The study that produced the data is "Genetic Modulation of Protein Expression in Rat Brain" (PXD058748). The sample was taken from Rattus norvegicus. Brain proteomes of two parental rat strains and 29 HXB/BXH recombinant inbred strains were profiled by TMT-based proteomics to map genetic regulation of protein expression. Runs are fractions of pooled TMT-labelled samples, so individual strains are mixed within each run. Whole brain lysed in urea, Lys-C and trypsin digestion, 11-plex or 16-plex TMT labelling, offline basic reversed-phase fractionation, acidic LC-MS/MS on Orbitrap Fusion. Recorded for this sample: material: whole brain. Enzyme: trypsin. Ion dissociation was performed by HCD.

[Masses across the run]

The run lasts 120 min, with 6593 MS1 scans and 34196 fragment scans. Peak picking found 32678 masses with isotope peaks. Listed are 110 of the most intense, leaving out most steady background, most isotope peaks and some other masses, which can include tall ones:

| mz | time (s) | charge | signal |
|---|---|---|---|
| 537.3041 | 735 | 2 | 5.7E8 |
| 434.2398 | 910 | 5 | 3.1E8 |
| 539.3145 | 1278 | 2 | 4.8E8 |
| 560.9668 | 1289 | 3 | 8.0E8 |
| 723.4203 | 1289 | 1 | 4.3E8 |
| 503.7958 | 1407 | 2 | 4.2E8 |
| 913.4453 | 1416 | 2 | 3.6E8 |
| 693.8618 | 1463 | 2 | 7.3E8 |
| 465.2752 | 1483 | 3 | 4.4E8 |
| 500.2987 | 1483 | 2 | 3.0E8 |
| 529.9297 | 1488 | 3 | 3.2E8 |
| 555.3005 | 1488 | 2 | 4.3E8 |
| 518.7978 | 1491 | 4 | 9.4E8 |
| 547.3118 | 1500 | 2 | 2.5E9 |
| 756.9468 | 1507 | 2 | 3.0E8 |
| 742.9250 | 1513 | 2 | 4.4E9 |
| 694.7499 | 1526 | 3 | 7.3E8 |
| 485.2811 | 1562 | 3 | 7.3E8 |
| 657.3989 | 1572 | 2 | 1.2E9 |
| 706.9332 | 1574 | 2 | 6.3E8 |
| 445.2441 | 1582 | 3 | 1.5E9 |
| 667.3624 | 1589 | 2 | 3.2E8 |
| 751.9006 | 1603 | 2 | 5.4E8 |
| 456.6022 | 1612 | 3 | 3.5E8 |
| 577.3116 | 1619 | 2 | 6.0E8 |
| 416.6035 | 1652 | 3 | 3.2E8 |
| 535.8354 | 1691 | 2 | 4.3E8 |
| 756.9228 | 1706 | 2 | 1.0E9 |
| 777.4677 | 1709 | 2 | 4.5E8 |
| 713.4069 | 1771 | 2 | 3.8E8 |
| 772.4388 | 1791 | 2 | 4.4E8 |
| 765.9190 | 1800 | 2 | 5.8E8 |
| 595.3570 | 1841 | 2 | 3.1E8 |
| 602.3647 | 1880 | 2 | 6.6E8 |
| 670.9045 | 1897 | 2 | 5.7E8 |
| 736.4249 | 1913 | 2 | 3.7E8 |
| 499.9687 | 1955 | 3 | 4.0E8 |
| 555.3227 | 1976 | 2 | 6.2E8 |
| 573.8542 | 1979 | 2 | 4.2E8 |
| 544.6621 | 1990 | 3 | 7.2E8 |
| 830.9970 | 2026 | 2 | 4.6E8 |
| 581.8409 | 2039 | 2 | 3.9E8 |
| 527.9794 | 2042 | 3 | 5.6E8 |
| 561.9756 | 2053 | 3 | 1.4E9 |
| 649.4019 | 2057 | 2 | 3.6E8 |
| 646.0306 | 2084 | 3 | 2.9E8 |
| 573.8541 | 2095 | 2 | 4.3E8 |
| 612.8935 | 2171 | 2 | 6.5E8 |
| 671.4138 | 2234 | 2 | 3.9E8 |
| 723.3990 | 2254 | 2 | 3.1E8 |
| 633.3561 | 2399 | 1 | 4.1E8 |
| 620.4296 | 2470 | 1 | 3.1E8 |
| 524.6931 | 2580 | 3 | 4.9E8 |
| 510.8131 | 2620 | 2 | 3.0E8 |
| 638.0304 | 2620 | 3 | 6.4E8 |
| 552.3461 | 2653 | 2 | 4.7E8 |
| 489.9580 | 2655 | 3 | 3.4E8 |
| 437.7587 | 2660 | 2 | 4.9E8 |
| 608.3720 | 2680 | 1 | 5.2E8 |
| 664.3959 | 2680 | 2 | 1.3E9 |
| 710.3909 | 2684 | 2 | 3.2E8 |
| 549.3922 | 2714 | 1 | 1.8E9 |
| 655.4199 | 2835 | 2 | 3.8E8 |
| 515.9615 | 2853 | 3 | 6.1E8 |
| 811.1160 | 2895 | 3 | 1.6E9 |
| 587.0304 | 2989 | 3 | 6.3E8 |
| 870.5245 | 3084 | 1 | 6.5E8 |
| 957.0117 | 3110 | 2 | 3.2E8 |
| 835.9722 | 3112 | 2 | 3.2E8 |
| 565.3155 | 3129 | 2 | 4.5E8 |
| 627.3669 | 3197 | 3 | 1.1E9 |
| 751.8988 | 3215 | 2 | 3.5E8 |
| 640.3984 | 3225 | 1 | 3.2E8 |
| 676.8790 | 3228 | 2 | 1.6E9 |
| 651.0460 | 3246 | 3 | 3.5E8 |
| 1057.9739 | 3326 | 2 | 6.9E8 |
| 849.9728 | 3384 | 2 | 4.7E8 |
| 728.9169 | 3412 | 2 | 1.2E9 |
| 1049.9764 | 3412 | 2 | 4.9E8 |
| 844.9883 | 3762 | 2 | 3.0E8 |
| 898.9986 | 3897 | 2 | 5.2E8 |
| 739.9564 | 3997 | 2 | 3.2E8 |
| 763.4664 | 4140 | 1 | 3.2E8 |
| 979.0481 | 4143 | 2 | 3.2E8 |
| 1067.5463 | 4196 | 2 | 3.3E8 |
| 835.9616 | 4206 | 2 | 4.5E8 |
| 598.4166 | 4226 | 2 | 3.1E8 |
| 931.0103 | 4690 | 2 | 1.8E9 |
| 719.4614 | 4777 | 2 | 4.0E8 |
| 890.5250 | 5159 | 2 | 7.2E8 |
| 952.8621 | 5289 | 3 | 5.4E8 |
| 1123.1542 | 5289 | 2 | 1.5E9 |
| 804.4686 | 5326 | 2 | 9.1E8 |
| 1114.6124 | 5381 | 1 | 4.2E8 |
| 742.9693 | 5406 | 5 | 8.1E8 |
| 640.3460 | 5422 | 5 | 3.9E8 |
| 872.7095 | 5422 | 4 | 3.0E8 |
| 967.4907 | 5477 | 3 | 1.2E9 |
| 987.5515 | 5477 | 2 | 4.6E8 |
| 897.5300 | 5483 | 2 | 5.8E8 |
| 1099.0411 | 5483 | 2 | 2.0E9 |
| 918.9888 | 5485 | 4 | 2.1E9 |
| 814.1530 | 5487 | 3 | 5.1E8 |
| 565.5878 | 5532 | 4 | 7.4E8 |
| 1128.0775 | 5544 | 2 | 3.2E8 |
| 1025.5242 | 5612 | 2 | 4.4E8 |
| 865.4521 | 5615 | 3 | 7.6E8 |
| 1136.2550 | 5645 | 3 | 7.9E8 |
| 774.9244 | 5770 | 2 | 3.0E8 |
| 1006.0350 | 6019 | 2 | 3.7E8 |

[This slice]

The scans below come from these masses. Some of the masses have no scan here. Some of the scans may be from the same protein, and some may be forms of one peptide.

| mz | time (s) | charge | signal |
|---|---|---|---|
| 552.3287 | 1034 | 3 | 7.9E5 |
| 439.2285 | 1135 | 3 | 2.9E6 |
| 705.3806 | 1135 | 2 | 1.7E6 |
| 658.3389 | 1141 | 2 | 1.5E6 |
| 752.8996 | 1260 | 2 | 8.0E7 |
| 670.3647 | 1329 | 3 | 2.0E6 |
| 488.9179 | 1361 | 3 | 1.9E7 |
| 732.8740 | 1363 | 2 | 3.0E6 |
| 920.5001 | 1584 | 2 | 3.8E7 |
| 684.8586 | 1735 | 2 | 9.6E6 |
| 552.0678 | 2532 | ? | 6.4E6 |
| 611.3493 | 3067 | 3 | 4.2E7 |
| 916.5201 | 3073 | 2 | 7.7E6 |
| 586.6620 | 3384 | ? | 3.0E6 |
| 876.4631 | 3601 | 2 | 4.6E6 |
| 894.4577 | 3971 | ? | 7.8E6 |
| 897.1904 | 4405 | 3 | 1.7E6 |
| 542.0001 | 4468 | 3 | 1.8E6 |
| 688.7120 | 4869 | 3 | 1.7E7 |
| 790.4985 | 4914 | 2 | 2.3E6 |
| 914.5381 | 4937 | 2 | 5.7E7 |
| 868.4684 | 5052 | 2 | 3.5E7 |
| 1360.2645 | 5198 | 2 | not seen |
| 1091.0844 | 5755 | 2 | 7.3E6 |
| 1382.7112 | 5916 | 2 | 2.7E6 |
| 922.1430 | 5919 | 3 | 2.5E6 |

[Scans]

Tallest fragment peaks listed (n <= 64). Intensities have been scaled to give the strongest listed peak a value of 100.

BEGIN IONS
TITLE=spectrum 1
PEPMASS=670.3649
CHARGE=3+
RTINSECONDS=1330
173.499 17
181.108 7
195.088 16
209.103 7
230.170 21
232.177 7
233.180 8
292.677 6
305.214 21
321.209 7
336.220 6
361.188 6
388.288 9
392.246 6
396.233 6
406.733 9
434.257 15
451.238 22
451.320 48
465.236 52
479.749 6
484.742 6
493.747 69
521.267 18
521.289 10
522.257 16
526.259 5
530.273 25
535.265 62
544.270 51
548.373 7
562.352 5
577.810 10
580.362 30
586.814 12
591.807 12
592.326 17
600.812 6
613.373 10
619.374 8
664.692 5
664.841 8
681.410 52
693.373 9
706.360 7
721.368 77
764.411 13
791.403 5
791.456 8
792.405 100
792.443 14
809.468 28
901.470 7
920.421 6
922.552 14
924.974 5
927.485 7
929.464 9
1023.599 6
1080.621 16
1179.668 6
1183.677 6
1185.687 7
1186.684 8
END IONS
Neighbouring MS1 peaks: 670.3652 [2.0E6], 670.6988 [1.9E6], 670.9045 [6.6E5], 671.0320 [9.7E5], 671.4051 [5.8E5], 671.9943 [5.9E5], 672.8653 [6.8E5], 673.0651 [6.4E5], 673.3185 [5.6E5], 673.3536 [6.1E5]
Labelled peaks:
m/z 181.108: internal AH-CO
m/z 195.088: internal HG
m/z 209.103: internal AH
m/z 305.214: cleaved tag
m/z 396.233: y4-H2O²⁺
m/z 434.257: b1
m/z 451.320: y1
m/z 465.236: b6²⁺
m/z 484.742: b7-H2O²⁺
m/z 493.747: b7²⁺
m/z 521.289: b2
m/z 535.265: b8-H2O²⁺
m/z 544.270: b8²⁺
m/z 562.352: y2-H2O
m/z 580.362: y2
m/z 591.807: b9-H2O²⁺
m/z 592.326: b3
m/z 600.812: b9²⁺
m/z 664.692: p-NH3³⁺
m/z 664.841: b10²⁺
m/z 681.410: y3
m/z 693.373: a4
m/z 706.360: b11-H2O²⁺
m/z 721.368: b4
m/z 764.411: a5
m/z 791.456: y4-H2O
m/z 792.405: b5
m/z 792.443: y4-NH3
m/z 809.468: y4
m/z 901.470: a6
m/z 922.552: y5
m/z 929.464: b6
m/z 1023.599: y6
m/z 1080.621: y7
Sequences that fit:
  (tmtpro)-ESAEAHGTIQTEK(tmtpro) (confidence 0.99)
Protein: RCG34143 (Krt222, A6HIX3)

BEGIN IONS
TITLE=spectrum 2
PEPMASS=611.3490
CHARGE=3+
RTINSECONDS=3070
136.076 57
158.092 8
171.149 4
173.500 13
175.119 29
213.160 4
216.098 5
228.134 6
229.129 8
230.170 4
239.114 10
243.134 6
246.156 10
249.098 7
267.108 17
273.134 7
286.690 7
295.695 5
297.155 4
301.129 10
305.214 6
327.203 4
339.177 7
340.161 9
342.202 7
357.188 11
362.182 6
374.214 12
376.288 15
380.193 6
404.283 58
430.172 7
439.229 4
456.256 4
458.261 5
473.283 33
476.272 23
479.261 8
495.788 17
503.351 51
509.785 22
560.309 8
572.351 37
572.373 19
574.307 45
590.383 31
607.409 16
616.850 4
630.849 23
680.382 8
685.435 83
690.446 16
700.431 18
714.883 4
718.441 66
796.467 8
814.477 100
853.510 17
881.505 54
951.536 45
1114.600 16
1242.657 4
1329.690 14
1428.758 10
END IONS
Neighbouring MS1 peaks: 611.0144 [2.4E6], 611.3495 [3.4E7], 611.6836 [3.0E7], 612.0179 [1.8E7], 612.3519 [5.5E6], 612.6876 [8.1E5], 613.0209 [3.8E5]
Labelled peaks:
m/z 136.076: imm Y
m/z 158.092: y1-NH3
m/z 175.119: y1
m/z 213.160: internal LV
m/z 216.098: internal SQ
m/z 228.134: internal VQ
m/z 229.129: y2-NH3
m/z 239.114: internal HE-CO
m/z 243.134: internal EL
m/z 246.156: y2
m/z 249.098: internal HE-H2O
m/z 267.108: internal HE
m/z 273.134: internal YH-CO
m/z 301.129: internal YH
m/z 305.214: cleaved tag
m/z 327.203: internal VVQ
m/z 342.202: internal ELV
m/z 357.188: y3-NH3
m/z 362.182: internal HEL-H2O
m/z 374.214: y3
m/z 376.288: a1
m/z 380.193: internal HEL
m/z 404.283: b1
m/z 430.172: internal YHE
m/z 456.256: y4-NH3
m/z 473.283: y4
m/z 476.272: y8²⁺
m/z 479.261: internal HELV
m/z 503.351: b2
m/z 509.785: b6²⁺
m/z 572.351: y5
m/z 572.373: b3-H2O
m/z 574.307: b7²⁺
m/z 590.383: b3
m/z 630.849: b8²⁺
m/z 680.382: b9²⁺
m/z 685.435: y6
m/z 690.446: a4
m/z 700.431: b4-H2O
m/z 714.883: y12²⁺
m/z 718.441: b4
m/z 796.467: y7-H2O
m/z 814.477: y7
m/z 853.510: a5
m/z 881.505: b5
m/z 951.536: y8
m/z 1114.600: y9
m/z 1242.657: y10
m/z 1329.690: y11
m/z 1428.758: y12
Sequences that fit:
  (tmtpro)-VVSQYHELVVQAR (confidence 0.99)
Protein: MICOS complex subunit Mic60 (Immt, Q3KR86)

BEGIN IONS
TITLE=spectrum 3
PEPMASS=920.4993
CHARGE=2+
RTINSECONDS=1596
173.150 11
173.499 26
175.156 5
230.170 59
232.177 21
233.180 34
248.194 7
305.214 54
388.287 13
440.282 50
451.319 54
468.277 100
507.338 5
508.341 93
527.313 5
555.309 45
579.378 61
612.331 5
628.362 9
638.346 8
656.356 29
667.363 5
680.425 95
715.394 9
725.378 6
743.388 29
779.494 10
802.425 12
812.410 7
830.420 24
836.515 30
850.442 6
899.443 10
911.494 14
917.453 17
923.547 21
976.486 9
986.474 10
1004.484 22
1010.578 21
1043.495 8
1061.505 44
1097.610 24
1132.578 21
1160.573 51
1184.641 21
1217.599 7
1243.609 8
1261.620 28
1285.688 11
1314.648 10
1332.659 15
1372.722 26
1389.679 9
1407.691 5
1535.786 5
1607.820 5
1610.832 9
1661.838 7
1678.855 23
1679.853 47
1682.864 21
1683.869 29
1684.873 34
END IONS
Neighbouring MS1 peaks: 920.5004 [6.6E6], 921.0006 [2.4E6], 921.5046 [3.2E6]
Labelled peaks:
m/z 305.214: cleaved tag
m/z 440.282: a1
m/z 451.319: y1
m/z 468.277: b1
m/z 508.341: y2
m/z 527.313: a2
m/z 555.309: b2
m/z 579.378: y3
m/z 628.362: a3
m/z 638.346: b3-H2O
m/z 656.356: b3
m/z 680.425: y4
m/z 715.394: a4
m/z 725.378: b4-H2O
m/z 743.388: b4
m/z 779.494: y5
m/z 802.425: a5
m/z 812.410: b5-H2O
m/z 830.420: b5
m/z 836.515: y6
m/z 899.443: b6-H2O
m/z 911.494: p-H2O²⁺
m/z 917.453: b6
m/z 923.547: y7
m/z 976.486: a7
m/z 986.474: b7-H2O
m/z 1004.484: b7
m/z 1010.578: y8
m/z 1043.495: b8-H2O
m/z 1061.505: b8
m/z 1097.610: y9
m/z 1132.578: a9
m/z 1160.573: b9
m/z 1184.641: y10
m/z 1243.609: b10-H2O
m/z 1261.620: b10
m/z 1285.688: y11
m/z 1314.648: b11-H2O
m/z 1332.659: b11
m/z 1372.722: y12
m/z 1389.679: b12
Sequences that fit:
  (tmtpro)-YSTSSSSGVTAGK(tmtpro) (confidence 0.99)
Protein: MICOS complex subunit Mic60 (Immt, Q3KR86)

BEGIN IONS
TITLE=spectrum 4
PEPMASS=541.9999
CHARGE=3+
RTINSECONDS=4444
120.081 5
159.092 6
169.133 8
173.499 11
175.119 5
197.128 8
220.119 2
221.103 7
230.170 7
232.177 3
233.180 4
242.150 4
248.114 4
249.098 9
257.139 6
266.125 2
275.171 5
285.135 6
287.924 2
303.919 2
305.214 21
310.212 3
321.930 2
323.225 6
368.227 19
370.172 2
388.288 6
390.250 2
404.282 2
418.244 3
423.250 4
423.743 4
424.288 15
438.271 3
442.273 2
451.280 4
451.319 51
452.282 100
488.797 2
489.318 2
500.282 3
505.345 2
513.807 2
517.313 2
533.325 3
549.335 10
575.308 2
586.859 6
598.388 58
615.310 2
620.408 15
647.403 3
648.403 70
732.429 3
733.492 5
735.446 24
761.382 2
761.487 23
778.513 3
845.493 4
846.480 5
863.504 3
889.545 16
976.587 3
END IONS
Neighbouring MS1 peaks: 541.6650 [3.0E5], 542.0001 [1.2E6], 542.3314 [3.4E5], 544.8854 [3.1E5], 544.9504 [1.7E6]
Labelled peaks:
m/z 120.081: imm F
m/z 169.133: internal PV-CO
m/z 197.128: internal PV
m/z 242.150: internal IQ
m/z 257.139: internal HF-CO
m/z 266.125: internal QH
m/z 285.135: internal HF
m/z 305.214: cleaved tag
m/z 310.212: internal PVI
m/z 368.227: y3²⁺
m/z 423.743: y4-NH3²⁺
m/z 424.288: a1
m/z 438.271: internal PVIQ
m/z 451.319: y1
m/z 452.282: b1
m/z 488.797: y5²⁺
m/z 513.807: b6²⁺
m/z 549.335: b2
m/z 586.859: y7²⁺
m/z 598.388: y2
m/z 620.408: a3
m/z 648.403: b3
m/z 733.492: a4
m/z 735.446: y3
m/z 761.487: b4
m/z 845.493: y4-H2O
m/z 846.480: y4-NH3
m/z 863.504: y4
m/z 889.545: b5
m/z 976.587: y5
Sequences that fit:
  (tmtpro)-FPVIQHFK(tmtpro) (confidence 0.99)
Protein: Serine/threonine-protein phosphatase 2A activator (Ptpa, F7FF51)

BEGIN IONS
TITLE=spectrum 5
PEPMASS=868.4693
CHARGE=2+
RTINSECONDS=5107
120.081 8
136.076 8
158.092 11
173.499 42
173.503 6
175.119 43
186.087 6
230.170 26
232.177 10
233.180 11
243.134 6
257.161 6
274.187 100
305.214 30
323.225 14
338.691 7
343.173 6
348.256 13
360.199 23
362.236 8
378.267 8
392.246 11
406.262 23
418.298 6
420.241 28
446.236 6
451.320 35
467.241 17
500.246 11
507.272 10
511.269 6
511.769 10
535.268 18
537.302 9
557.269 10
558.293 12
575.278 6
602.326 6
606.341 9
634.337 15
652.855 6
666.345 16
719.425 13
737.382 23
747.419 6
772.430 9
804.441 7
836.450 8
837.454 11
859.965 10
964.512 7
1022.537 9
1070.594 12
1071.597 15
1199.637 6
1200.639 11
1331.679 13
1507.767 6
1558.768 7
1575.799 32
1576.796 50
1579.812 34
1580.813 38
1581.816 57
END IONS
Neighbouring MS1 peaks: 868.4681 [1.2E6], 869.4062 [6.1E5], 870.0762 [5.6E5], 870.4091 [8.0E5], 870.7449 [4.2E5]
Labelled peaks:
m/z 158.092: y1-NH3
m/z 175.119: y1
m/z 305.214: cleaved tag
m/z 343.173: y3-NH3
m/z 360.199: y3
m/z 378.267: a1
m/z 406.262: b1
m/z 537.302: b2
m/z 602.326: y5
m/z 666.345: b3
m/z 737.382: b4
m/z 772.430: y7
m/z 836.450: b5
m/z 964.512: b6
m/z 1070.594: y10
m/z 1071.597: y10 iso1
m/z 1199.637: y11
Sequences that fit:
  (tmtpro)-TMEAVQGLLEQGR (confidence 0.99)
Protein: Fatty acid synthase (Fasn, P12785)

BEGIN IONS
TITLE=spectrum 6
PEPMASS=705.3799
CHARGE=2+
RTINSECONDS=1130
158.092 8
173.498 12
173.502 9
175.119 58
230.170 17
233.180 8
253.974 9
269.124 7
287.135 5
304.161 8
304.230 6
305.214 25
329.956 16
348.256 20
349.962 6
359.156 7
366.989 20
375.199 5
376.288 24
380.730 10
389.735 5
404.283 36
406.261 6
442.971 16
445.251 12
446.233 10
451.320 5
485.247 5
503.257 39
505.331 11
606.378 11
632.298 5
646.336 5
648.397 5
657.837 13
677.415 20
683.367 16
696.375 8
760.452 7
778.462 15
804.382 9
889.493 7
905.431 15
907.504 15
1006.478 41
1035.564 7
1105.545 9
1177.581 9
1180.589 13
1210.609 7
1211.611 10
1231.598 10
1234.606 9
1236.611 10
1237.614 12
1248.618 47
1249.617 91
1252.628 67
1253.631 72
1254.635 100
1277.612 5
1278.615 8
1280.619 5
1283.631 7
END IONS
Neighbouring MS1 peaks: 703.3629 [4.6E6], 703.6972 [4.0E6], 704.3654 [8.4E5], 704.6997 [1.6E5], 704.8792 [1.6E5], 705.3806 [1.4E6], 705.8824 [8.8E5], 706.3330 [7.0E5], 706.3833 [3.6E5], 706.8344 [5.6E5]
Labelled peaks:
m/z 158.092: y1-NH3
m/z 175.119: y1
m/z 287.135: y2-NH3
m/z 304.161: y2
m/z 305.214: cleaved tag
m/z 359.156: internal TEQ
m/z 375.199: y3
m/z 376.288: a1
m/z 404.283: b1
m/z 485.247: y4-H2O
m/z 503.257: y4
m/z 505.331: b2
m/z 606.378: b3
m/z 632.298: y5
m/z 677.415: b4
m/z 696.375: p-H2O²⁺
m/z 760.452: b5-H2O
m/z 778.462: b5
m/z 804.382: y7
m/z 889.493: b6-H2O
m/z 905.431: y8
m/z 907.504: b6
m/z 1006.478: y9
m/z 1035.564: b7
Sequences that fit:
  (tmtpro)-VTTATEQAER (confidence 0.99)
Protein: Protein numb homolog (Numb, Q2LC84)

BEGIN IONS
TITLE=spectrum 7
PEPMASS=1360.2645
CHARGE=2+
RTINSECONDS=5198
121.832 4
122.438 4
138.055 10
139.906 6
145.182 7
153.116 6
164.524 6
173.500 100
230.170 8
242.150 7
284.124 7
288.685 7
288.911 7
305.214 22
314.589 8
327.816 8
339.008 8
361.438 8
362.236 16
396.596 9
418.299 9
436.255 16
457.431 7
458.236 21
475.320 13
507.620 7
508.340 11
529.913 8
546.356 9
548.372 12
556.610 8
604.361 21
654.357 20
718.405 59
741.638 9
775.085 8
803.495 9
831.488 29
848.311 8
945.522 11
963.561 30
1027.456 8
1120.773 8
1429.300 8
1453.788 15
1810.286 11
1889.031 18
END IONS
Labelled peaks:
m/z 284.124: internal PGE
m/z 305.214: cleaved tag
m/z 362.236: b1
m/z 436.255: internal PPLQ
m/z 458.236: y4
m/z 475.320: b2
m/z 604.361: b3
m/z 654.357: y6
m/z 718.405: b4
m/z 803.495: a5
m/z 831.488: b5
m/z 963.561: y9
m/z 1453.788: y13
m/z 1889.031: y17
Sequences that fit:
  (tmtpro)-GLENLPPLQPQQHPVLPVPGER (confidence 0.90)
Protein: Methionine--tRNA ligase, cytoplasmic (Mars1, D3Z941)

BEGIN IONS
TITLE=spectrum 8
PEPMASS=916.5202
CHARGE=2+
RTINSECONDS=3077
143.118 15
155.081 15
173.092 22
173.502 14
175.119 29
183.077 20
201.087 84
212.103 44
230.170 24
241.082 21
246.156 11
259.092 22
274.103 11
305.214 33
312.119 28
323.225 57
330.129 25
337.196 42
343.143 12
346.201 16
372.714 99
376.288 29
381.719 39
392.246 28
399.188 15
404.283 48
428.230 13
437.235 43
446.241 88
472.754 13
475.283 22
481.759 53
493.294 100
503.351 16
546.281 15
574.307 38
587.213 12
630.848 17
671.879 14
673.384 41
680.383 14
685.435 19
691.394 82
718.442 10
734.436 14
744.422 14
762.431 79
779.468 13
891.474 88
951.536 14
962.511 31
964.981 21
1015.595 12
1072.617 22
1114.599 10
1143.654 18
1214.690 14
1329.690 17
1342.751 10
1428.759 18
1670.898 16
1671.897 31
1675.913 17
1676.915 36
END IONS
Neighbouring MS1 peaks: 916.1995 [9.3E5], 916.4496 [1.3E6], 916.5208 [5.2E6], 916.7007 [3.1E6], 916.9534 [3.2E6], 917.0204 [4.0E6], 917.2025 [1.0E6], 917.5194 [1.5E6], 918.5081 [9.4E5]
The same neutral mass as scan 2, at another charge and at about the same time. The peaks in common include that scan's b9²⁺, y1, y2, y6, y8, y9, y11 and y12.
Labelled peaks:
m/z 175.119: y1
m/z 246.156: y2
m/z 305.214: cleaved tag
m/z 376.288: a1
m/z 404.283: b1
m/z 503.351: b2
m/z 574.307: b7²⁺
m/z 630.848: b8²⁺
m/z 680.383: b9²⁺
m/z 685.435: y6
m/z 718.442: b4
m/z 951.536: y8
m/z 1114.599: y9
m/z 1329.690: y11
m/z 1428.759: y12
Sequences that fit:
  (tmtpro)-VVSQYHELVVQAR (confidence 0.99)
Protein: MICOS complex subunit Mic60 (Immt, Q3KR86)

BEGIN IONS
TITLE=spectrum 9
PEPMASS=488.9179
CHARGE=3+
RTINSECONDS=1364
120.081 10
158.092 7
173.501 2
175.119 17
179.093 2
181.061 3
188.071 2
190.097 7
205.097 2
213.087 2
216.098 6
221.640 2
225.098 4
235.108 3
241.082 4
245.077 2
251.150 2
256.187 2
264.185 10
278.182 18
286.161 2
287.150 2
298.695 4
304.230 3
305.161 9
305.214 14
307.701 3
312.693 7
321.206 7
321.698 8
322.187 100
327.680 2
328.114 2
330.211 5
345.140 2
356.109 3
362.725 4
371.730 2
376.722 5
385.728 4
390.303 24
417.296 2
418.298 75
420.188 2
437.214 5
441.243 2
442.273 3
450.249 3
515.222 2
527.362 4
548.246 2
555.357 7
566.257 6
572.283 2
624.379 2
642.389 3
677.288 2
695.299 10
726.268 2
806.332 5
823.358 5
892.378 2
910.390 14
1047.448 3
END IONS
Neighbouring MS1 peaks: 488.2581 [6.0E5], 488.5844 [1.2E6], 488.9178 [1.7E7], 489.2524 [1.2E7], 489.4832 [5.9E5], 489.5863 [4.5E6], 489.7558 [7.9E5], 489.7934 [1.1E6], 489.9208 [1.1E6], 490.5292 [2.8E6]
Labelled peaks:
m/z 120.081: imm F
m/z 158.092: y1-NH3
m/z 175.119: y1
m/z 216.098: internal SQ
m/z 225.098: internal HS
m/z 245.077: internal ED
m/z 278.182: b2²⁺
m/z 305.161: y2-NH3
m/z 305.214: cleaved tag
m/z 312.693: b3-H2O²⁺
m/z 321.698: b3²⁺
m/z 322.187: y2
m/z 345.140: internal SQE
m/z 376.722: b4-H2O²⁺
m/z 385.728: b4²⁺
m/z 390.303: a1
m/z 418.298: b1
m/z 420.188: y3-NH3
m/z 437.214: y3
m/z 441.243: b5-H2O²⁺
m/z 450.249: b5²⁺
m/z 515.222: y8-H2O²⁺
m/z 527.362: a2
m/z 548.246: y4-H2O
m/z 555.357: b2
m/z 566.257: y4
m/z 572.283: b7²⁺
m/z 624.379: b3-H2O
m/z 642.389: b3
m/z 677.288: y5-H2O
m/z 695.299: y5
m/z 806.332: y6-NH3
m/z 823.358: y6
m/z 892.378: y7-H2O
m/z 910.390: y7
m/z 1047.448: y8
Sequences that fit:
  (tmtpro)-LHSQEEDFR (confidence 0.99)
Protein: GRIP1-associated protein 1 (Gripap1, Q9JHZ4)

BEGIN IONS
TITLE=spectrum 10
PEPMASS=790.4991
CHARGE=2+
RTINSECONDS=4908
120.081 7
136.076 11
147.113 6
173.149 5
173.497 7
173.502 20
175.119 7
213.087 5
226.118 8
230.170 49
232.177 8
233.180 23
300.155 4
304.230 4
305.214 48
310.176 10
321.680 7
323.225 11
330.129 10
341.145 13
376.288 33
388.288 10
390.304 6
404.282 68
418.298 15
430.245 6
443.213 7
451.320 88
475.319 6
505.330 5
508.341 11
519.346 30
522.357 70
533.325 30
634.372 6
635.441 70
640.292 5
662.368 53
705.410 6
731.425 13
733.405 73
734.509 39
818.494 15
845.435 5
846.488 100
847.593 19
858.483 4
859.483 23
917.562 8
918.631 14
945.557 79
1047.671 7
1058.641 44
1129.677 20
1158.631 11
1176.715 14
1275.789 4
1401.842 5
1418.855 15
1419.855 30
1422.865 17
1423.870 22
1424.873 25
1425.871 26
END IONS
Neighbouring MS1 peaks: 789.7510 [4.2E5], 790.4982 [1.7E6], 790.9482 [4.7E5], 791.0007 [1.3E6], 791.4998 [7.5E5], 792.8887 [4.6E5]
Labelled peaks:
m/z 305.214: cleaved tag
m/z 330.129: internal EEA
m/z 376.288: a1
m/z 404.282: b1
m/z 443.213: internal EEAL
m/z 451.320: y1
m/z 505.330: a2
m/z 522.357: y2
m/z 533.325: b2
m/z 634.372: a3
m/z 635.441: y3
m/z 662.368: b3
m/z 705.410: a4
m/z 733.405: b4
m/z 734.509: y4
m/z 818.494: a5
m/z 846.488: b5
m/z 847.593: y5
m/z 917.562: a6
m/z 918.631: y6
m/z 945.557: b6
m/z 1047.671: y7
m/z 1058.641: b7
m/z 1129.677: b8
m/z 1176.715: y8
Sequences that fit:
  (tmtpro)-VEEALVLAK(tmtpro) (confidence 0.99)
Protein: Transforming growth factor, beta receptor associated protein 1 (Tgfbrap1, A0A0G2JV19)

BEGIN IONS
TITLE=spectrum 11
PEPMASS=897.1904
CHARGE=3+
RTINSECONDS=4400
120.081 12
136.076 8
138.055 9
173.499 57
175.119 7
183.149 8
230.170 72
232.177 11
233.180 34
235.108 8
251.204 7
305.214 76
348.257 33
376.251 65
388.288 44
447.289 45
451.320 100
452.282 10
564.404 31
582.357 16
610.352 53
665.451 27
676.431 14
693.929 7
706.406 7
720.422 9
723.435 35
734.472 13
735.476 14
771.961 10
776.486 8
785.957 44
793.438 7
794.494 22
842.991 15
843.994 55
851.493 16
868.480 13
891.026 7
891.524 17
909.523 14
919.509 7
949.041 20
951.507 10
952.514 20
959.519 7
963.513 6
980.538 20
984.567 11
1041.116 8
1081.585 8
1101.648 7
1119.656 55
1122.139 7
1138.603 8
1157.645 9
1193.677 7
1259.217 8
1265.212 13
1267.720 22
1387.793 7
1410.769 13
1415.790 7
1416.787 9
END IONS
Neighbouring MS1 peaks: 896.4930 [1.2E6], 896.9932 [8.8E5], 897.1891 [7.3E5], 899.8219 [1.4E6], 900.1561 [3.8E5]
Labelled peaks:
m/z 136.076: imm Y
m/z 235.108: internal AY
m/z 305.214: cleaved tag
m/z 348.257: a1
m/z 376.251: b1
m/z 447.289: b2
m/z 451.320: y1
m/z 564.404: y2
m/z 582.357: a3
m/z 610.352: b3
m/z 665.451: y3
m/z 720.422: internal ETGK(tmtpro)
m/z 723.435: b4
m/z 776.486: y8²⁺
m/z 785.957: b9²⁺
m/z 794.494: y4
m/z 851.493: b5
m/z 891.026: b11²⁺
m/z 891.524: p-NH3³⁺
m/z 909.523: y5
m/z 963.513: b6-NH3
m/z 980.538: b6
m/z 1081.585: b7
m/z 1101.648: y7-H2O
m/z 1119.656: y7
m/z 1122.139: y14²⁺
m/z 1138.603: b8
Sequences that fit:
  (tmtpro)-AAYLQETGK(tmtpro)PLDETLK(tmtpro) (confidence 0.99)
Protein: Annexin A1 (Anxa1, P07150)

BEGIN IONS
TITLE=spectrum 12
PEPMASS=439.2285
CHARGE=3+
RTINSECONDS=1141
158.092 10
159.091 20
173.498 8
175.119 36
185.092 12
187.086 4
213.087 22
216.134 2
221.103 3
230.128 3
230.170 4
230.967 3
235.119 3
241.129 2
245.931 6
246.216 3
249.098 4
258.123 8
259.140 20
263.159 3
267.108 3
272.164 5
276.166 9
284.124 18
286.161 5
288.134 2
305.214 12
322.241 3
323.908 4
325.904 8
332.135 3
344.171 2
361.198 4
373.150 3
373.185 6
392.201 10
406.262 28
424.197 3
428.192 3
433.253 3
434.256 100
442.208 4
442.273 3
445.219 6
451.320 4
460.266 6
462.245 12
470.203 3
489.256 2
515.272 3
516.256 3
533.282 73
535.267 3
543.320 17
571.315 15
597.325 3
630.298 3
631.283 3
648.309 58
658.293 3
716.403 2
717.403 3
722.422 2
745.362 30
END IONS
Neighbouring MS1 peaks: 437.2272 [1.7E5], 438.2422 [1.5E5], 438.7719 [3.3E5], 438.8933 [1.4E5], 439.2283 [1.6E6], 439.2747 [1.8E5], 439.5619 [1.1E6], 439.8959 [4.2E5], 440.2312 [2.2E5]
Labelled peaks:
m/z 158.092: y1-NH3
m/z 159.091: imm W
m/z 175.119: y1
m/z 185.092: internal PD-CO
m/z 213.087: internal PD
m/z 230.128: internal AW-CO
m/z 235.119: internal HP
m/z 258.123: internal AW
m/z 259.140: y2-NH3
m/z 276.166: y2
m/z 284.124: internal PDA
m/z 286.161: b2²⁺
m/z 288.134: internal WT
m/z 305.214: cleaved tag
m/z 373.150: internal DAW
m/z 373.185: y6²⁺
m/z 392.201: b4²⁺
m/z 406.262: a1
m/z 434.256: b1
m/z 445.219: y3-NH3
m/z 462.245: y3
m/z 470.203: internal PDAW
m/z 515.272: y4-H2O
m/z 516.256: y4-NH3
m/z 533.282: y4
m/z 543.320: a2
m/z 571.315: b2
m/z 630.298: y5-H2O
m/z 631.283: y5-NH3
m/z 648.309: y5
m/z 745.362: y6
Sequences that fit:
  (tmtpro)-EHPDAWTR (confidence 0.99)
Protein: Exportin-1 (Xpo1, Q80U96)

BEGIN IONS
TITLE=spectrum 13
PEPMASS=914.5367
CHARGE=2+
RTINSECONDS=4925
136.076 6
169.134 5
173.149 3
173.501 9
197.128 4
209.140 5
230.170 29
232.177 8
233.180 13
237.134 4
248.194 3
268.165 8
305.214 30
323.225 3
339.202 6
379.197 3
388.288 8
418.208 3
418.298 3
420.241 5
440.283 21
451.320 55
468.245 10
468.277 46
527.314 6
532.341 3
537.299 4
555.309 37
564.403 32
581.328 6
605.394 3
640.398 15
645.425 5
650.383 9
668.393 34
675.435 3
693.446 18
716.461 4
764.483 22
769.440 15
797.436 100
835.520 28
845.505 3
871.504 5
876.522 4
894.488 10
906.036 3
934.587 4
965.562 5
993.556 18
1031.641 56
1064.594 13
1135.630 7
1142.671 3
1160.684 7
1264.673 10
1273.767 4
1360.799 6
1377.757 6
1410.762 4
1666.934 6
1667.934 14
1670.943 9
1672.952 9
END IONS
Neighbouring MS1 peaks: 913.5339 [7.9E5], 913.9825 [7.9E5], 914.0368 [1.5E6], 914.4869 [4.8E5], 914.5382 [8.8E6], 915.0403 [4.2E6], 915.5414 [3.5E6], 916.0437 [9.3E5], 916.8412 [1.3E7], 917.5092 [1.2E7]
Labelled peaks:
m/z 136.076: imm Y
m/z 169.134: internal PV-CO
m/z 197.128: internal PV
m/z 268.165: internal PVA
m/z 305.214: cleaved tag
m/z 339.202: internal PVAA
m/z 440.283: a1
m/z 451.320: y1
m/z 468.245: internal PVAAE
m/z 468.277: b1
m/z 527.314: a2
m/z 537.299: b2-H2O
m/z 555.309: b2
m/z 564.403: y2
m/z 581.328: internal PVAAEL
m/z 640.398: a3
m/z 650.383: b3-H2O
m/z 668.393: b3
m/z 675.435: y3-H2O
m/z 693.446: y3
m/z 764.483: y4
m/z 769.440: a4
m/z 797.436: b4
m/z 835.520: y5
m/z 894.488: b5
m/z 934.587: y6
m/z 965.562: a6
m/z 993.556: b6
m/z 1031.641: y7
m/z 1064.594: b7
m/z 1135.630: b8
m/z 1142.671: y8-H2O
m/z 1160.684: y8
m/z 1264.673: b9
m/z 1273.767: y9
m/z 1360.799: y10
m/z 1377.757: b10
Sequences that fit:
  (tmtpro)-YSLEPVAAELK(tmtpro) (confidence 0.99)
Protein: Phosphoglycerate kinase 1 (Pgk1, P16617)

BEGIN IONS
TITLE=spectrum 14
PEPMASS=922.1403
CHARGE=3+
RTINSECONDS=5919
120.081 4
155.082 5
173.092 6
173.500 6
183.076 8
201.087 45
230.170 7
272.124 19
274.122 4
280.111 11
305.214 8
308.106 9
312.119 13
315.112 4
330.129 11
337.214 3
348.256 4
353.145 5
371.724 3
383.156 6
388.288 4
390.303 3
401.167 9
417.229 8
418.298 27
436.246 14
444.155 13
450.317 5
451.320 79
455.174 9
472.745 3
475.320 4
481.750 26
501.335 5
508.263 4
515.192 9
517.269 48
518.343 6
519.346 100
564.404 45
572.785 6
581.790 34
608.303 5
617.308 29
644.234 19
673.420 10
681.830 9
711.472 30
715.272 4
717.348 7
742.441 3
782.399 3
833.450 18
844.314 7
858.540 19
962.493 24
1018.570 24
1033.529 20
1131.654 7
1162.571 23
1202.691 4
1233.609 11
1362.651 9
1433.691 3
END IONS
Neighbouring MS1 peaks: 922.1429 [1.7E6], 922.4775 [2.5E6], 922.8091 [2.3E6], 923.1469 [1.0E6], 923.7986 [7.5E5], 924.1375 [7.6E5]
Labelled peaks:
m/z 120.081: imm F
m/z 155.082: internal PG
m/z 173.092: internal EA-CO
m/z 183.076: internal EA-H2O
m/z 201.087: internal EA
m/z 272.124: internal AEA
m/z 274.122: internal IC(cam)
m/z 280.111: internal C(cam)F-CO
m/z 305.214: cleaved tag
m/z 308.106: internal C(cam)F
m/z 312.119: internal EAE-H2O
m/z 315.112: internal PGC(cam)
m/z 330.129: internal EAE
m/z 390.303: a1
m/z 401.167: internal EAEA
m/z 418.298: b1
m/z 444.155: internal PGC(cam)E
m/z 451.320: y1
m/z 455.174: internal C(cam)FF
m/z 501.335: b2-H2O
m/z 515.192: internal PGC(cam)EA
m/z 519.346: b2
m/z 564.404: y2
m/z 644.234: internal PGC(cam)EAE
m/z 673.420: b4
m/z 711.472: y3
m/z 833.450: b5
m/z 858.540: y4
m/z 962.493: b6
m/z 1018.570: y5
m/z 1033.529: b7
m/z 1131.654: y6
m/z 1162.571: b8
m/z 1202.691: y7
m/z 1233.609: b9
m/z 1362.651: b10
m/z 1433.691: b11
Sequences that fit:
  (tmtpro)-LTPGC(cam)EAEAEAEAIC(cam)FFIK(tmtpro) (confidence 0.99)
Protein: Fatty acid synthase (Fasn, P12785)

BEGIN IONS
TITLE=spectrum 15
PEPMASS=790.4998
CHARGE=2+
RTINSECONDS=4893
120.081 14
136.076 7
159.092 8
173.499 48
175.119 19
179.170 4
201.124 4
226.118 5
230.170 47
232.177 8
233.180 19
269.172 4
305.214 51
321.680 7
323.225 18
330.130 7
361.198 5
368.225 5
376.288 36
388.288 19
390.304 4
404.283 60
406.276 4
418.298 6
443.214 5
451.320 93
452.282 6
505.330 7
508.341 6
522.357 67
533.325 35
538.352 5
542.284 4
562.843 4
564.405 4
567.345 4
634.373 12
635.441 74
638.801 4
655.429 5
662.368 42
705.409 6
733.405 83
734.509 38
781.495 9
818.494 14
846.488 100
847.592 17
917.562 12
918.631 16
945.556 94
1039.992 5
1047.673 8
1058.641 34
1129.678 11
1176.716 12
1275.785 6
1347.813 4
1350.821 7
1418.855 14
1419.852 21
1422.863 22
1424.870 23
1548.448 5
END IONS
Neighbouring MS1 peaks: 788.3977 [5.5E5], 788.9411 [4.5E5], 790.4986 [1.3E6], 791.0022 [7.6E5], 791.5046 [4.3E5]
Same precursor as scan 10 and at about the same time. Shared peaks include that scan's y1, y2, y3, y4, y5, y6, y7 and y8.
Labelled peaks:
m/z 305.214: cleaved tag
m/z 330.130: internal EEA
m/z 376.288: a1
m/z 404.283: b1
m/z 443.214: internal EEAL
m/z 451.320: y1
m/z 505.330: a2
m/z 522.357: y2
m/z 533.325: b2
m/z 634.373: a3
m/z 635.441: y3
m/z 662.368: b3
m/z 705.409: a4
m/z 733.405: b4
m/z 734.509: y4
m/z 781.495: p-H2O²⁺
m/z 818.494: a5
m/z 846.488: b5
m/z 847.592: y5
m/z 917.562: a6
m/z 918.631: y6
m/z 945.556: b6
m/z 1047.673: y7
m/z 1058.641: b7
m/z 1129.678: b8
m/z 1176.716: y8
Sequences that fit:
  (tmtpro)-VEEALVLAK(tmtpro) (confidence 0.99)
Protein: Transforming growth factor, beta receptor associated protein 1 (Tgfbrap1, A0A0G2JV19)

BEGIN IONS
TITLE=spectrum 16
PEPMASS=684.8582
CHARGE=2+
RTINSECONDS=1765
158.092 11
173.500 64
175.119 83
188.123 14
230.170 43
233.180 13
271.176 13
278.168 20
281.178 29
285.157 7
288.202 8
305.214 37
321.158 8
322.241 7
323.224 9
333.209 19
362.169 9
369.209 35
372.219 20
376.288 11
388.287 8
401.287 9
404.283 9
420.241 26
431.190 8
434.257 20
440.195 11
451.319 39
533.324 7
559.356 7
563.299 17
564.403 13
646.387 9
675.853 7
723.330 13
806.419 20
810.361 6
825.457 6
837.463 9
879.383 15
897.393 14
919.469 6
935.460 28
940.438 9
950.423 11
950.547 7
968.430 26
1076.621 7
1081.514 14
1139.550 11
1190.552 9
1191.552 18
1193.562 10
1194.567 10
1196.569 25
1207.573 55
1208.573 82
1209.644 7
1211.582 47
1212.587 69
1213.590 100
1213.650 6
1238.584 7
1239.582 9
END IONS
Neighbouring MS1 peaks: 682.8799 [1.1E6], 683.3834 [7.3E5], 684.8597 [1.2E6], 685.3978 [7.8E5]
Labelled peaks:
m/z 158.092: y1-NH3
m/z 175.119: y1
m/z 271.176: y2-NH3
m/z 288.202: y2
m/z 305.214: cleaved tag
m/z 401.287: y3
m/z 434.257: b1
m/z 559.356: y5
m/z 563.299: b2
m/z 646.387: y6
m/z 675.853: p-H2O²⁺
m/z 723.330: b3
m/z 806.419: y7
m/z 810.361: b4
m/z 879.383: b5-H2O
m/z 897.393: b5
m/z 935.460: y8
m/z 940.438: a6
m/z 950.423: b6-H2O
m/z 968.430: b6
m/z 1081.514: b7
Sequences that fit:
  (tmtpro)-EEC(cam)SSALLR (confidence 0.99)
Protein: Trafficking protein particle complex subunit 10 (Trappc10, F1MAQ4)

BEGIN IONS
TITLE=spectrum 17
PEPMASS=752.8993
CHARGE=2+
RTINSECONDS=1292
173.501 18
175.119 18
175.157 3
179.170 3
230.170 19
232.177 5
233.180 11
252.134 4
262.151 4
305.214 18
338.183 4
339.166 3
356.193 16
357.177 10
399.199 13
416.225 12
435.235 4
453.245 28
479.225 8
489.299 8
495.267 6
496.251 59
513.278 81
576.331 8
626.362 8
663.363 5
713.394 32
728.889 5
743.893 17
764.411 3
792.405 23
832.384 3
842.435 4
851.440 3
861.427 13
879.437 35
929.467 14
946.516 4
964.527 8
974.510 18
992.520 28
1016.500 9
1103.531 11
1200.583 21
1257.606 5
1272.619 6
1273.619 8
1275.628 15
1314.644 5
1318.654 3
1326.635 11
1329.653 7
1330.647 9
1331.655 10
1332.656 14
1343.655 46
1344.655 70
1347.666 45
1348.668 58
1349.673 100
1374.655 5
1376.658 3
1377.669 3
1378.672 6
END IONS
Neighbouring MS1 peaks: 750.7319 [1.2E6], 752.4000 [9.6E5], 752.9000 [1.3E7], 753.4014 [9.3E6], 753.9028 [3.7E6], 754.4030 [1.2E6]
Labelled peaks:
m/z 175.119: y1
m/z 252.134: internal PPG
m/z 262.151: y2
m/z 305.214: cleaved tag
m/z 339.166: internal PPGS
m/z 399.199: y4-NH3
m/z 416.225: y4
m/z 489.299: b2
m/z 495.267: y5-H2O
m/z 496.251: y5-NH3
m/z 513.278: y5
m/z 576.331: b3
m/z 626.362: y6
m/z 663.363: b4
m/z 713.394: y7
m/z 743.893: p-H2O²⁺
m/z 764.411: a5
m/z 792.405: b5
m/z 842.435: y8
m/z 851.440: a6
m/z 861.427: b6-H2O
m/z 879.437: b6
m/z 929.467: y9
m/z 964.527: a7
m/z 974.510: b7-H2O
m/z 992.520: b7
m/z 1016.500: y10
m/z 1103.531: y11
Sequences that fit:
  (tmtpro)-PSSSESLPPGSR (confidence 0.90)

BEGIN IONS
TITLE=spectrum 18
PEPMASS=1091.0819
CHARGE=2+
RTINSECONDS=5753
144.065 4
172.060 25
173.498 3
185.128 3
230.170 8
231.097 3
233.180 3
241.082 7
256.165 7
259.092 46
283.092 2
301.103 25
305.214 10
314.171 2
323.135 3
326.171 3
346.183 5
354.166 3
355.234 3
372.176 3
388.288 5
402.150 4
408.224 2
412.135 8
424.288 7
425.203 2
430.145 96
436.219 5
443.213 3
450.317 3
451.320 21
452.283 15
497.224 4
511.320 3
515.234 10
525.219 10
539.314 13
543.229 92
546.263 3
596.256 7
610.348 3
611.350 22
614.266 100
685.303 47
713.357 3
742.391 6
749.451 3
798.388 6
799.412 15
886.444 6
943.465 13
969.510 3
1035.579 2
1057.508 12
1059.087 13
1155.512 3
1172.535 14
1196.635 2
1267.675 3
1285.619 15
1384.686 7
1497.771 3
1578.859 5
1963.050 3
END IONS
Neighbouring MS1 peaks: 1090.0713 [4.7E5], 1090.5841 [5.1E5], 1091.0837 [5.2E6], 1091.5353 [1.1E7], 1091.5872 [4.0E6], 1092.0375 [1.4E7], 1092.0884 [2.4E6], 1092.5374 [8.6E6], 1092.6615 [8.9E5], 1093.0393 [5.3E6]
Labelled peaks:
m/z 305.214: cleaved tag
m/z 346.183: y3
m/z 424.288: a1
m/z 452.283: b1
m/z 511.320: a2
m/z 539.314: b2
m/z 546.263: y5
m/z 749.451: b4
m/z 969.510: y9-CH4SO
m/z 1035.579: b7
m/z 1059.087: p-CH4SO²⁺
m/z 1196.635: y11-CH4SO
m/z 1267.675: y12-CH4SO
m/z 1578.859: y15-CH4SO
Sequences that fit:
  (tmtpro)-FSPLTANLM(ox)NLLAENGR (confidence 0.90)
Protein: ATP synthase peripheral stalk subunit OSCP, mitochondrial (Atp5po, Q06647)

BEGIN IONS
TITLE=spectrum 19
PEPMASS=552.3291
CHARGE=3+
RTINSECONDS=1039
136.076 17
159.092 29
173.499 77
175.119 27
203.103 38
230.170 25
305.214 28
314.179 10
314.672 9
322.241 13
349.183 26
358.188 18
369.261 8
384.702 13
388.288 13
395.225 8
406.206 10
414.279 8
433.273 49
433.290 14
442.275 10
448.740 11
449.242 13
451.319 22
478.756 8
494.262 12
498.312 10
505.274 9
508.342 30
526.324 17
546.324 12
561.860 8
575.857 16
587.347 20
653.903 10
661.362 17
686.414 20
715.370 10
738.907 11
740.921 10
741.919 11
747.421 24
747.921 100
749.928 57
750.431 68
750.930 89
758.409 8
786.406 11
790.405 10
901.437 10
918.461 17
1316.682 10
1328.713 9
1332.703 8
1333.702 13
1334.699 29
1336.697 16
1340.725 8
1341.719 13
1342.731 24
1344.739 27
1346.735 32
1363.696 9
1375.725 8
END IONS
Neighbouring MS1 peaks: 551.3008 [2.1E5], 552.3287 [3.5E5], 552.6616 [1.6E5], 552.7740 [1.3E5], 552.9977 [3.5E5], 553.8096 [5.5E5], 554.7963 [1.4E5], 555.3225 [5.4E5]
Labelled peaks:
m/z 175.119: y1
m/z 305.214: cleaved tag
m/z 349.183: y3
m/z 369.261: b1²⁺
m/z 406.206: y4
m/z 433.290: b2²⁺
m/z 505.274: y5
m/z 526.324: b4²⁺
m/z 546.324: p-H2O³⁺
m/z 575.857: b5²⁺
m/z 653.903: b7²⁺
m/z 661.362: y7
m/z 790.405: y8
m/z 901.437: y9-NH3
m/z 918.461: y9
Sequences that fit:
  (tmtpro)-K(tmtpro)QEGVVGSSR (confidence 0.99)
Protein: H(+)/Cl(-) exchange transporter 3 (Clcn3, P51792)

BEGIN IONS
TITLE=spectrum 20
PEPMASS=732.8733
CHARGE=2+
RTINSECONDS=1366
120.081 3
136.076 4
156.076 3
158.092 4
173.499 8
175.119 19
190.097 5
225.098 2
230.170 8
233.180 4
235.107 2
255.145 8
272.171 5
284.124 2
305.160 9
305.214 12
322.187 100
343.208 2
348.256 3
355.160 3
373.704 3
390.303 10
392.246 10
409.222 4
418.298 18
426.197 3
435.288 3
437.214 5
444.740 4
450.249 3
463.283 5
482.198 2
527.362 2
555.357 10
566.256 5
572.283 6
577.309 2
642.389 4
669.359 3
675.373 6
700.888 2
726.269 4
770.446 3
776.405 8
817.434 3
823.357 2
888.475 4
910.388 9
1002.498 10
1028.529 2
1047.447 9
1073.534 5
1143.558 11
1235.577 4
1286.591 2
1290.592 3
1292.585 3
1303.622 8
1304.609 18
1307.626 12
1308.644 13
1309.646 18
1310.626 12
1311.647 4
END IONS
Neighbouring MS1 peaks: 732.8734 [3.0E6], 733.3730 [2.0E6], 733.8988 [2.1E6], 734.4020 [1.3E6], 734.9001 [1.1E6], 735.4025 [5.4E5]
The same neutral mass as scan 9, in a different charge state and at about the same time. The peaks in common include that scan's b7²⁺, y1, y2, y3, y4, y6, y7 and y8.
Labelled peaks:
m/z 120.081: imm F
m/z 158.092: y1-NH3
m/z 175.119: y1
m/z 225.098: internal HS
m/z 305.160: y2-NH3
m/z 305.214: cleaved tag
m/z 322.187: y2
m/z 390.303: a1
m/z 418.298: b1
m/z 437.214: y3
m/z 450.249: b5²⁺
m/z 482.198: internal HSQE
m/z 527.362: a2
m/z 555.357: b2
m/z 566.256: y4
m/z 572.283: b7²⁺
m/z 642.389: b3
m/z 770.446: b4
m/z 823.357: y6
m/z 910.388: y7
m/z 1028.529: b6
m/z 1047.447: y8
m/z 1143.558: b7
Sequences that fit:
  (tmtpro)-LHSQEEDFR (confidence 0.99)
Protein: GRIP1-associated protein 1 (Gripap1, Q9JHZ4)

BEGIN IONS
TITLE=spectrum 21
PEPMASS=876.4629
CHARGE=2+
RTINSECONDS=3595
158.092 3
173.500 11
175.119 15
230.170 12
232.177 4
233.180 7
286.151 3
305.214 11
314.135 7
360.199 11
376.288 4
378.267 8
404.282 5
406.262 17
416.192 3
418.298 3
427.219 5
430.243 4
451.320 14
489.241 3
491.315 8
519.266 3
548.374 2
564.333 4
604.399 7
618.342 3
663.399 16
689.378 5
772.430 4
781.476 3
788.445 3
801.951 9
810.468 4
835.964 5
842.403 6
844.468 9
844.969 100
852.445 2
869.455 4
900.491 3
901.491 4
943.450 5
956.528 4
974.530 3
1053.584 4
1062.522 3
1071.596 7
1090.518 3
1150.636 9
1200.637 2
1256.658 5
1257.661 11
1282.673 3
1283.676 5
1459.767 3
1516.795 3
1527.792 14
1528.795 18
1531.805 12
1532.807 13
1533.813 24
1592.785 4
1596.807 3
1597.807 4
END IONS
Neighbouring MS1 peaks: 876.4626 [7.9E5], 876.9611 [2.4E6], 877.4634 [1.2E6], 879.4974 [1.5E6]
Compared with scan 5, this peptide measures about 15.99 Da heavier. Shared peaks include that scan's b1, y1, y3 and y7. Moved by the same mass: that scan's b5 to 852.445.
Labelled peaks:
m/z 158.092: y1-NH3
m/z 175.119: y1
m/z 305.214: cleaved tag
m/z 360.199: y3
m/z 378.267: a1
m/z 406.262: b1
m/z 489.241: y4
m/z 618.342: b3-CH4SO
m/z 689.378: b4-CH4SO
m/z 772.430: y7
m/z 788.445: b5-CH4SO
m/z 844.468: p-CH4SO²⁺
m/z 852.445: b5
m/z 900.491: y8
m/z 1282.673: y12-CH4SO
m/z 1283.676: y12-CH4SO iso1
Sequences that fit:
  (tmtpro)-TM(ox)EAVQGLLEQGR (confidence 0.90)
Protein: Fatty acid synthase (Fasn, P12785)

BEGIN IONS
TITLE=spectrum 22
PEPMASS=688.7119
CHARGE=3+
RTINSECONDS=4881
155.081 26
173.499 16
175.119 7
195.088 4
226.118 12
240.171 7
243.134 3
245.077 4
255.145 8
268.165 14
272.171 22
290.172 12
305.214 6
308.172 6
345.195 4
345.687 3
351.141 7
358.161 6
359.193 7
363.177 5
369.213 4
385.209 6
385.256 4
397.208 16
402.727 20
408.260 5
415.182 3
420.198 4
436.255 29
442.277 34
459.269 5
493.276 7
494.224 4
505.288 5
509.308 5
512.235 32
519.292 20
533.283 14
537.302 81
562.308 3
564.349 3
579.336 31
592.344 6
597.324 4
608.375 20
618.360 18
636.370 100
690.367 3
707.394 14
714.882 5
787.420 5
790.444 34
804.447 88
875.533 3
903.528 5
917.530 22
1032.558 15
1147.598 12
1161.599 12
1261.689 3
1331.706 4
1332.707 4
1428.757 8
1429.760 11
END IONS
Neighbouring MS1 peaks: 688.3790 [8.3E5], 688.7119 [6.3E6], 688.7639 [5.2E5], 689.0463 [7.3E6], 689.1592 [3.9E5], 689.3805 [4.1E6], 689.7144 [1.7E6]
Labelled peaks:
m/z 155.081: internal PG
m/z 175.119: y1
m/z 195.088: internal HG
m/z 226.118: internal PQ
m/z 243.134: internal LE
m/z 245.077: internal ED
m/z 255.145: y2-NH3
m/z 268.165: internal PGL
m/z 272.171: y2
m/z 290.172: y5²⁺
m/z 305.214: cleaved tag
m/z 308.172: internal HGL
m/z 345.687: y6-NH3²⁺
m/z 358.161: internal LED
m/z 363.177: internal PQH
m/z 385.256: y3
m/z 397.208: internal PGLE
m/z 402.727: y7²⁺
m/z 408.260: a1
m/z 415.182: internal GLED
m/z 420.198: internal PQHG
m/z 436.255: b1
m/z 442.277: y4
m/z 459.269: y8²⁺
m/z 509.308: a2
m/z 512.235: internal PGLED
m/z 519.292: b2-H2O
m/z 533.283: internal PQHGL
m/z 537.302: b2
m/z 562.308: y5-NH3
m/z 579.336: y5
m/z 608.375: a3
m/z 618.360: b3-H2O
m/z 636.370: b3
m/z 690.367: y6-NH3
m/z 707.394: y6
m/z 714.882: y13²⁺
m/z 787.420: y7-NH3
m/z 790.444: b5
m/z 804.447: y7
m/z 875.533: a6
m/z 903.528: b6
m/z 917.530: y8
m/z 1032.558: p²⁺
m/z 1147.598: b8
m/z 1161.599: y10
m/z 1331.706: y12
m/z 1332.707: y12 iso1
m/z 1428.757: y13
m/z 1429.760: y13 iso1
Sequences that fit:
  (tmtpro)-MTVPGLEDLPQHGLPR (confidence 0.99)
Protein: Fatty acid synthase (Fasn, P12785)

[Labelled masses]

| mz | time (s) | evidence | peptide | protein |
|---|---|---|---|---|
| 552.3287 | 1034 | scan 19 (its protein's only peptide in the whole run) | (tmtpro)-K(tmtpro)QEGVVGSSR | Clcn3 (rests on one peptide) |
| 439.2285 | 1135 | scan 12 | (tmtpro)-EHPDAWTR | Xpo1 |
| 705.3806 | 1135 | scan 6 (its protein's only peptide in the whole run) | (tmtpro)-VTTATEQAER | Numb (rests on one peptide) |
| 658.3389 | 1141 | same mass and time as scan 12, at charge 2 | (tmtpro)-EHPDAWTR | Xpo1 |
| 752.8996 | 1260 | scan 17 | (tmtpro)-PSSSESLPPGSR | - |
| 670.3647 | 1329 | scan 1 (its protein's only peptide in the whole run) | (tmtpro)-ESAEAHGTIQTEK(tmtpro) | Krt222 (rests on one peptide) |
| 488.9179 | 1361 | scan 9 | (tmtpro)-LHSQEEDFR | Gripap1 |
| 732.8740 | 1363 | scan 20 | (tmtpro)-LHSQEEDFR | Gripap1 |
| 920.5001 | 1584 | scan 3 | (tmtpro)-YSTSSSSGVTAGK(tmtpro) | Immt |
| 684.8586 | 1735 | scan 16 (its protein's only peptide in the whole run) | (tmtpro)-EEC(cam)SSALLR | Trappc10 (rests on one peptide) |
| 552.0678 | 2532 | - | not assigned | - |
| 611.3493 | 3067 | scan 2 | (tmtpro)-VVSQYHELVVQAR | Immt |
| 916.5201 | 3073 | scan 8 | (tmtpro)-VVSQYHELVVQAR | Immt |
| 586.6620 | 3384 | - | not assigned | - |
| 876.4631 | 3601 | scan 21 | (tmtpro)-TM(ox)EAVQGLLEQGR | Fasn |
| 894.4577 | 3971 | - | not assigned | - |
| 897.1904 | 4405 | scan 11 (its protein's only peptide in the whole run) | (tmtpro)-AAYLQETGK(tmtpro)PLDETLK(tmtpro) | Anxa1 (rests on one peptide) |
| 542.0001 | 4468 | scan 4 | (tmtpro)-FPVIQHFK(tmtpro) | Ptpa |
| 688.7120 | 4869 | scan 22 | (tmtpro)-MTVPGLEDLPQHGLPR | Fasn |
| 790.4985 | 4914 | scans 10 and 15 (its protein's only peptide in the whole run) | (tmtpro)-VEEALVLAK(tmtpro) | Tgfbrap1 (rests on one peptide) |
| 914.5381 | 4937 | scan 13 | (tmtpro)-YSLEPVAAELK(tmtpro) | Pgk1 |
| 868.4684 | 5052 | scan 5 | (tmtpro)-TMEAVQGLLEQGR | Fasn |
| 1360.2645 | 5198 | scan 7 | (tmtpro)-GLENLPPLQPQQHPVLPVPGER | Mars1 |
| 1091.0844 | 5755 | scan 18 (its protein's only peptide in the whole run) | (tmtpro)-FSPLTANLM(ox)NLLAENGR | Atp5po (rests on one peptide) |
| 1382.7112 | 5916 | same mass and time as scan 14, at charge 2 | (tmtpro)-LTPGC(cam)EAEAEAEAIC(cam)FFIK(tmtpro) | Fasn |
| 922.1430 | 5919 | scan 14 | (tmtpro)-LTPGC(cam)EAEAEAEAIC(cam)FFIK(tmtpro) | Fasn |

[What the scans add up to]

- Scans 2, 3 and 8: 2 peptides of MICOS complex subunit Mic60 (Immt, Q3KR86). These scans cover residues 33-45 and 306-318 of its 609 residues.
- Scans 5, 14, 21 and 22: 3 peptides of Fatty acid synthase (Fasn, P12785). These scans cover residues 430-442, 1160-1175 and 2349-2367 of its 2505 residues.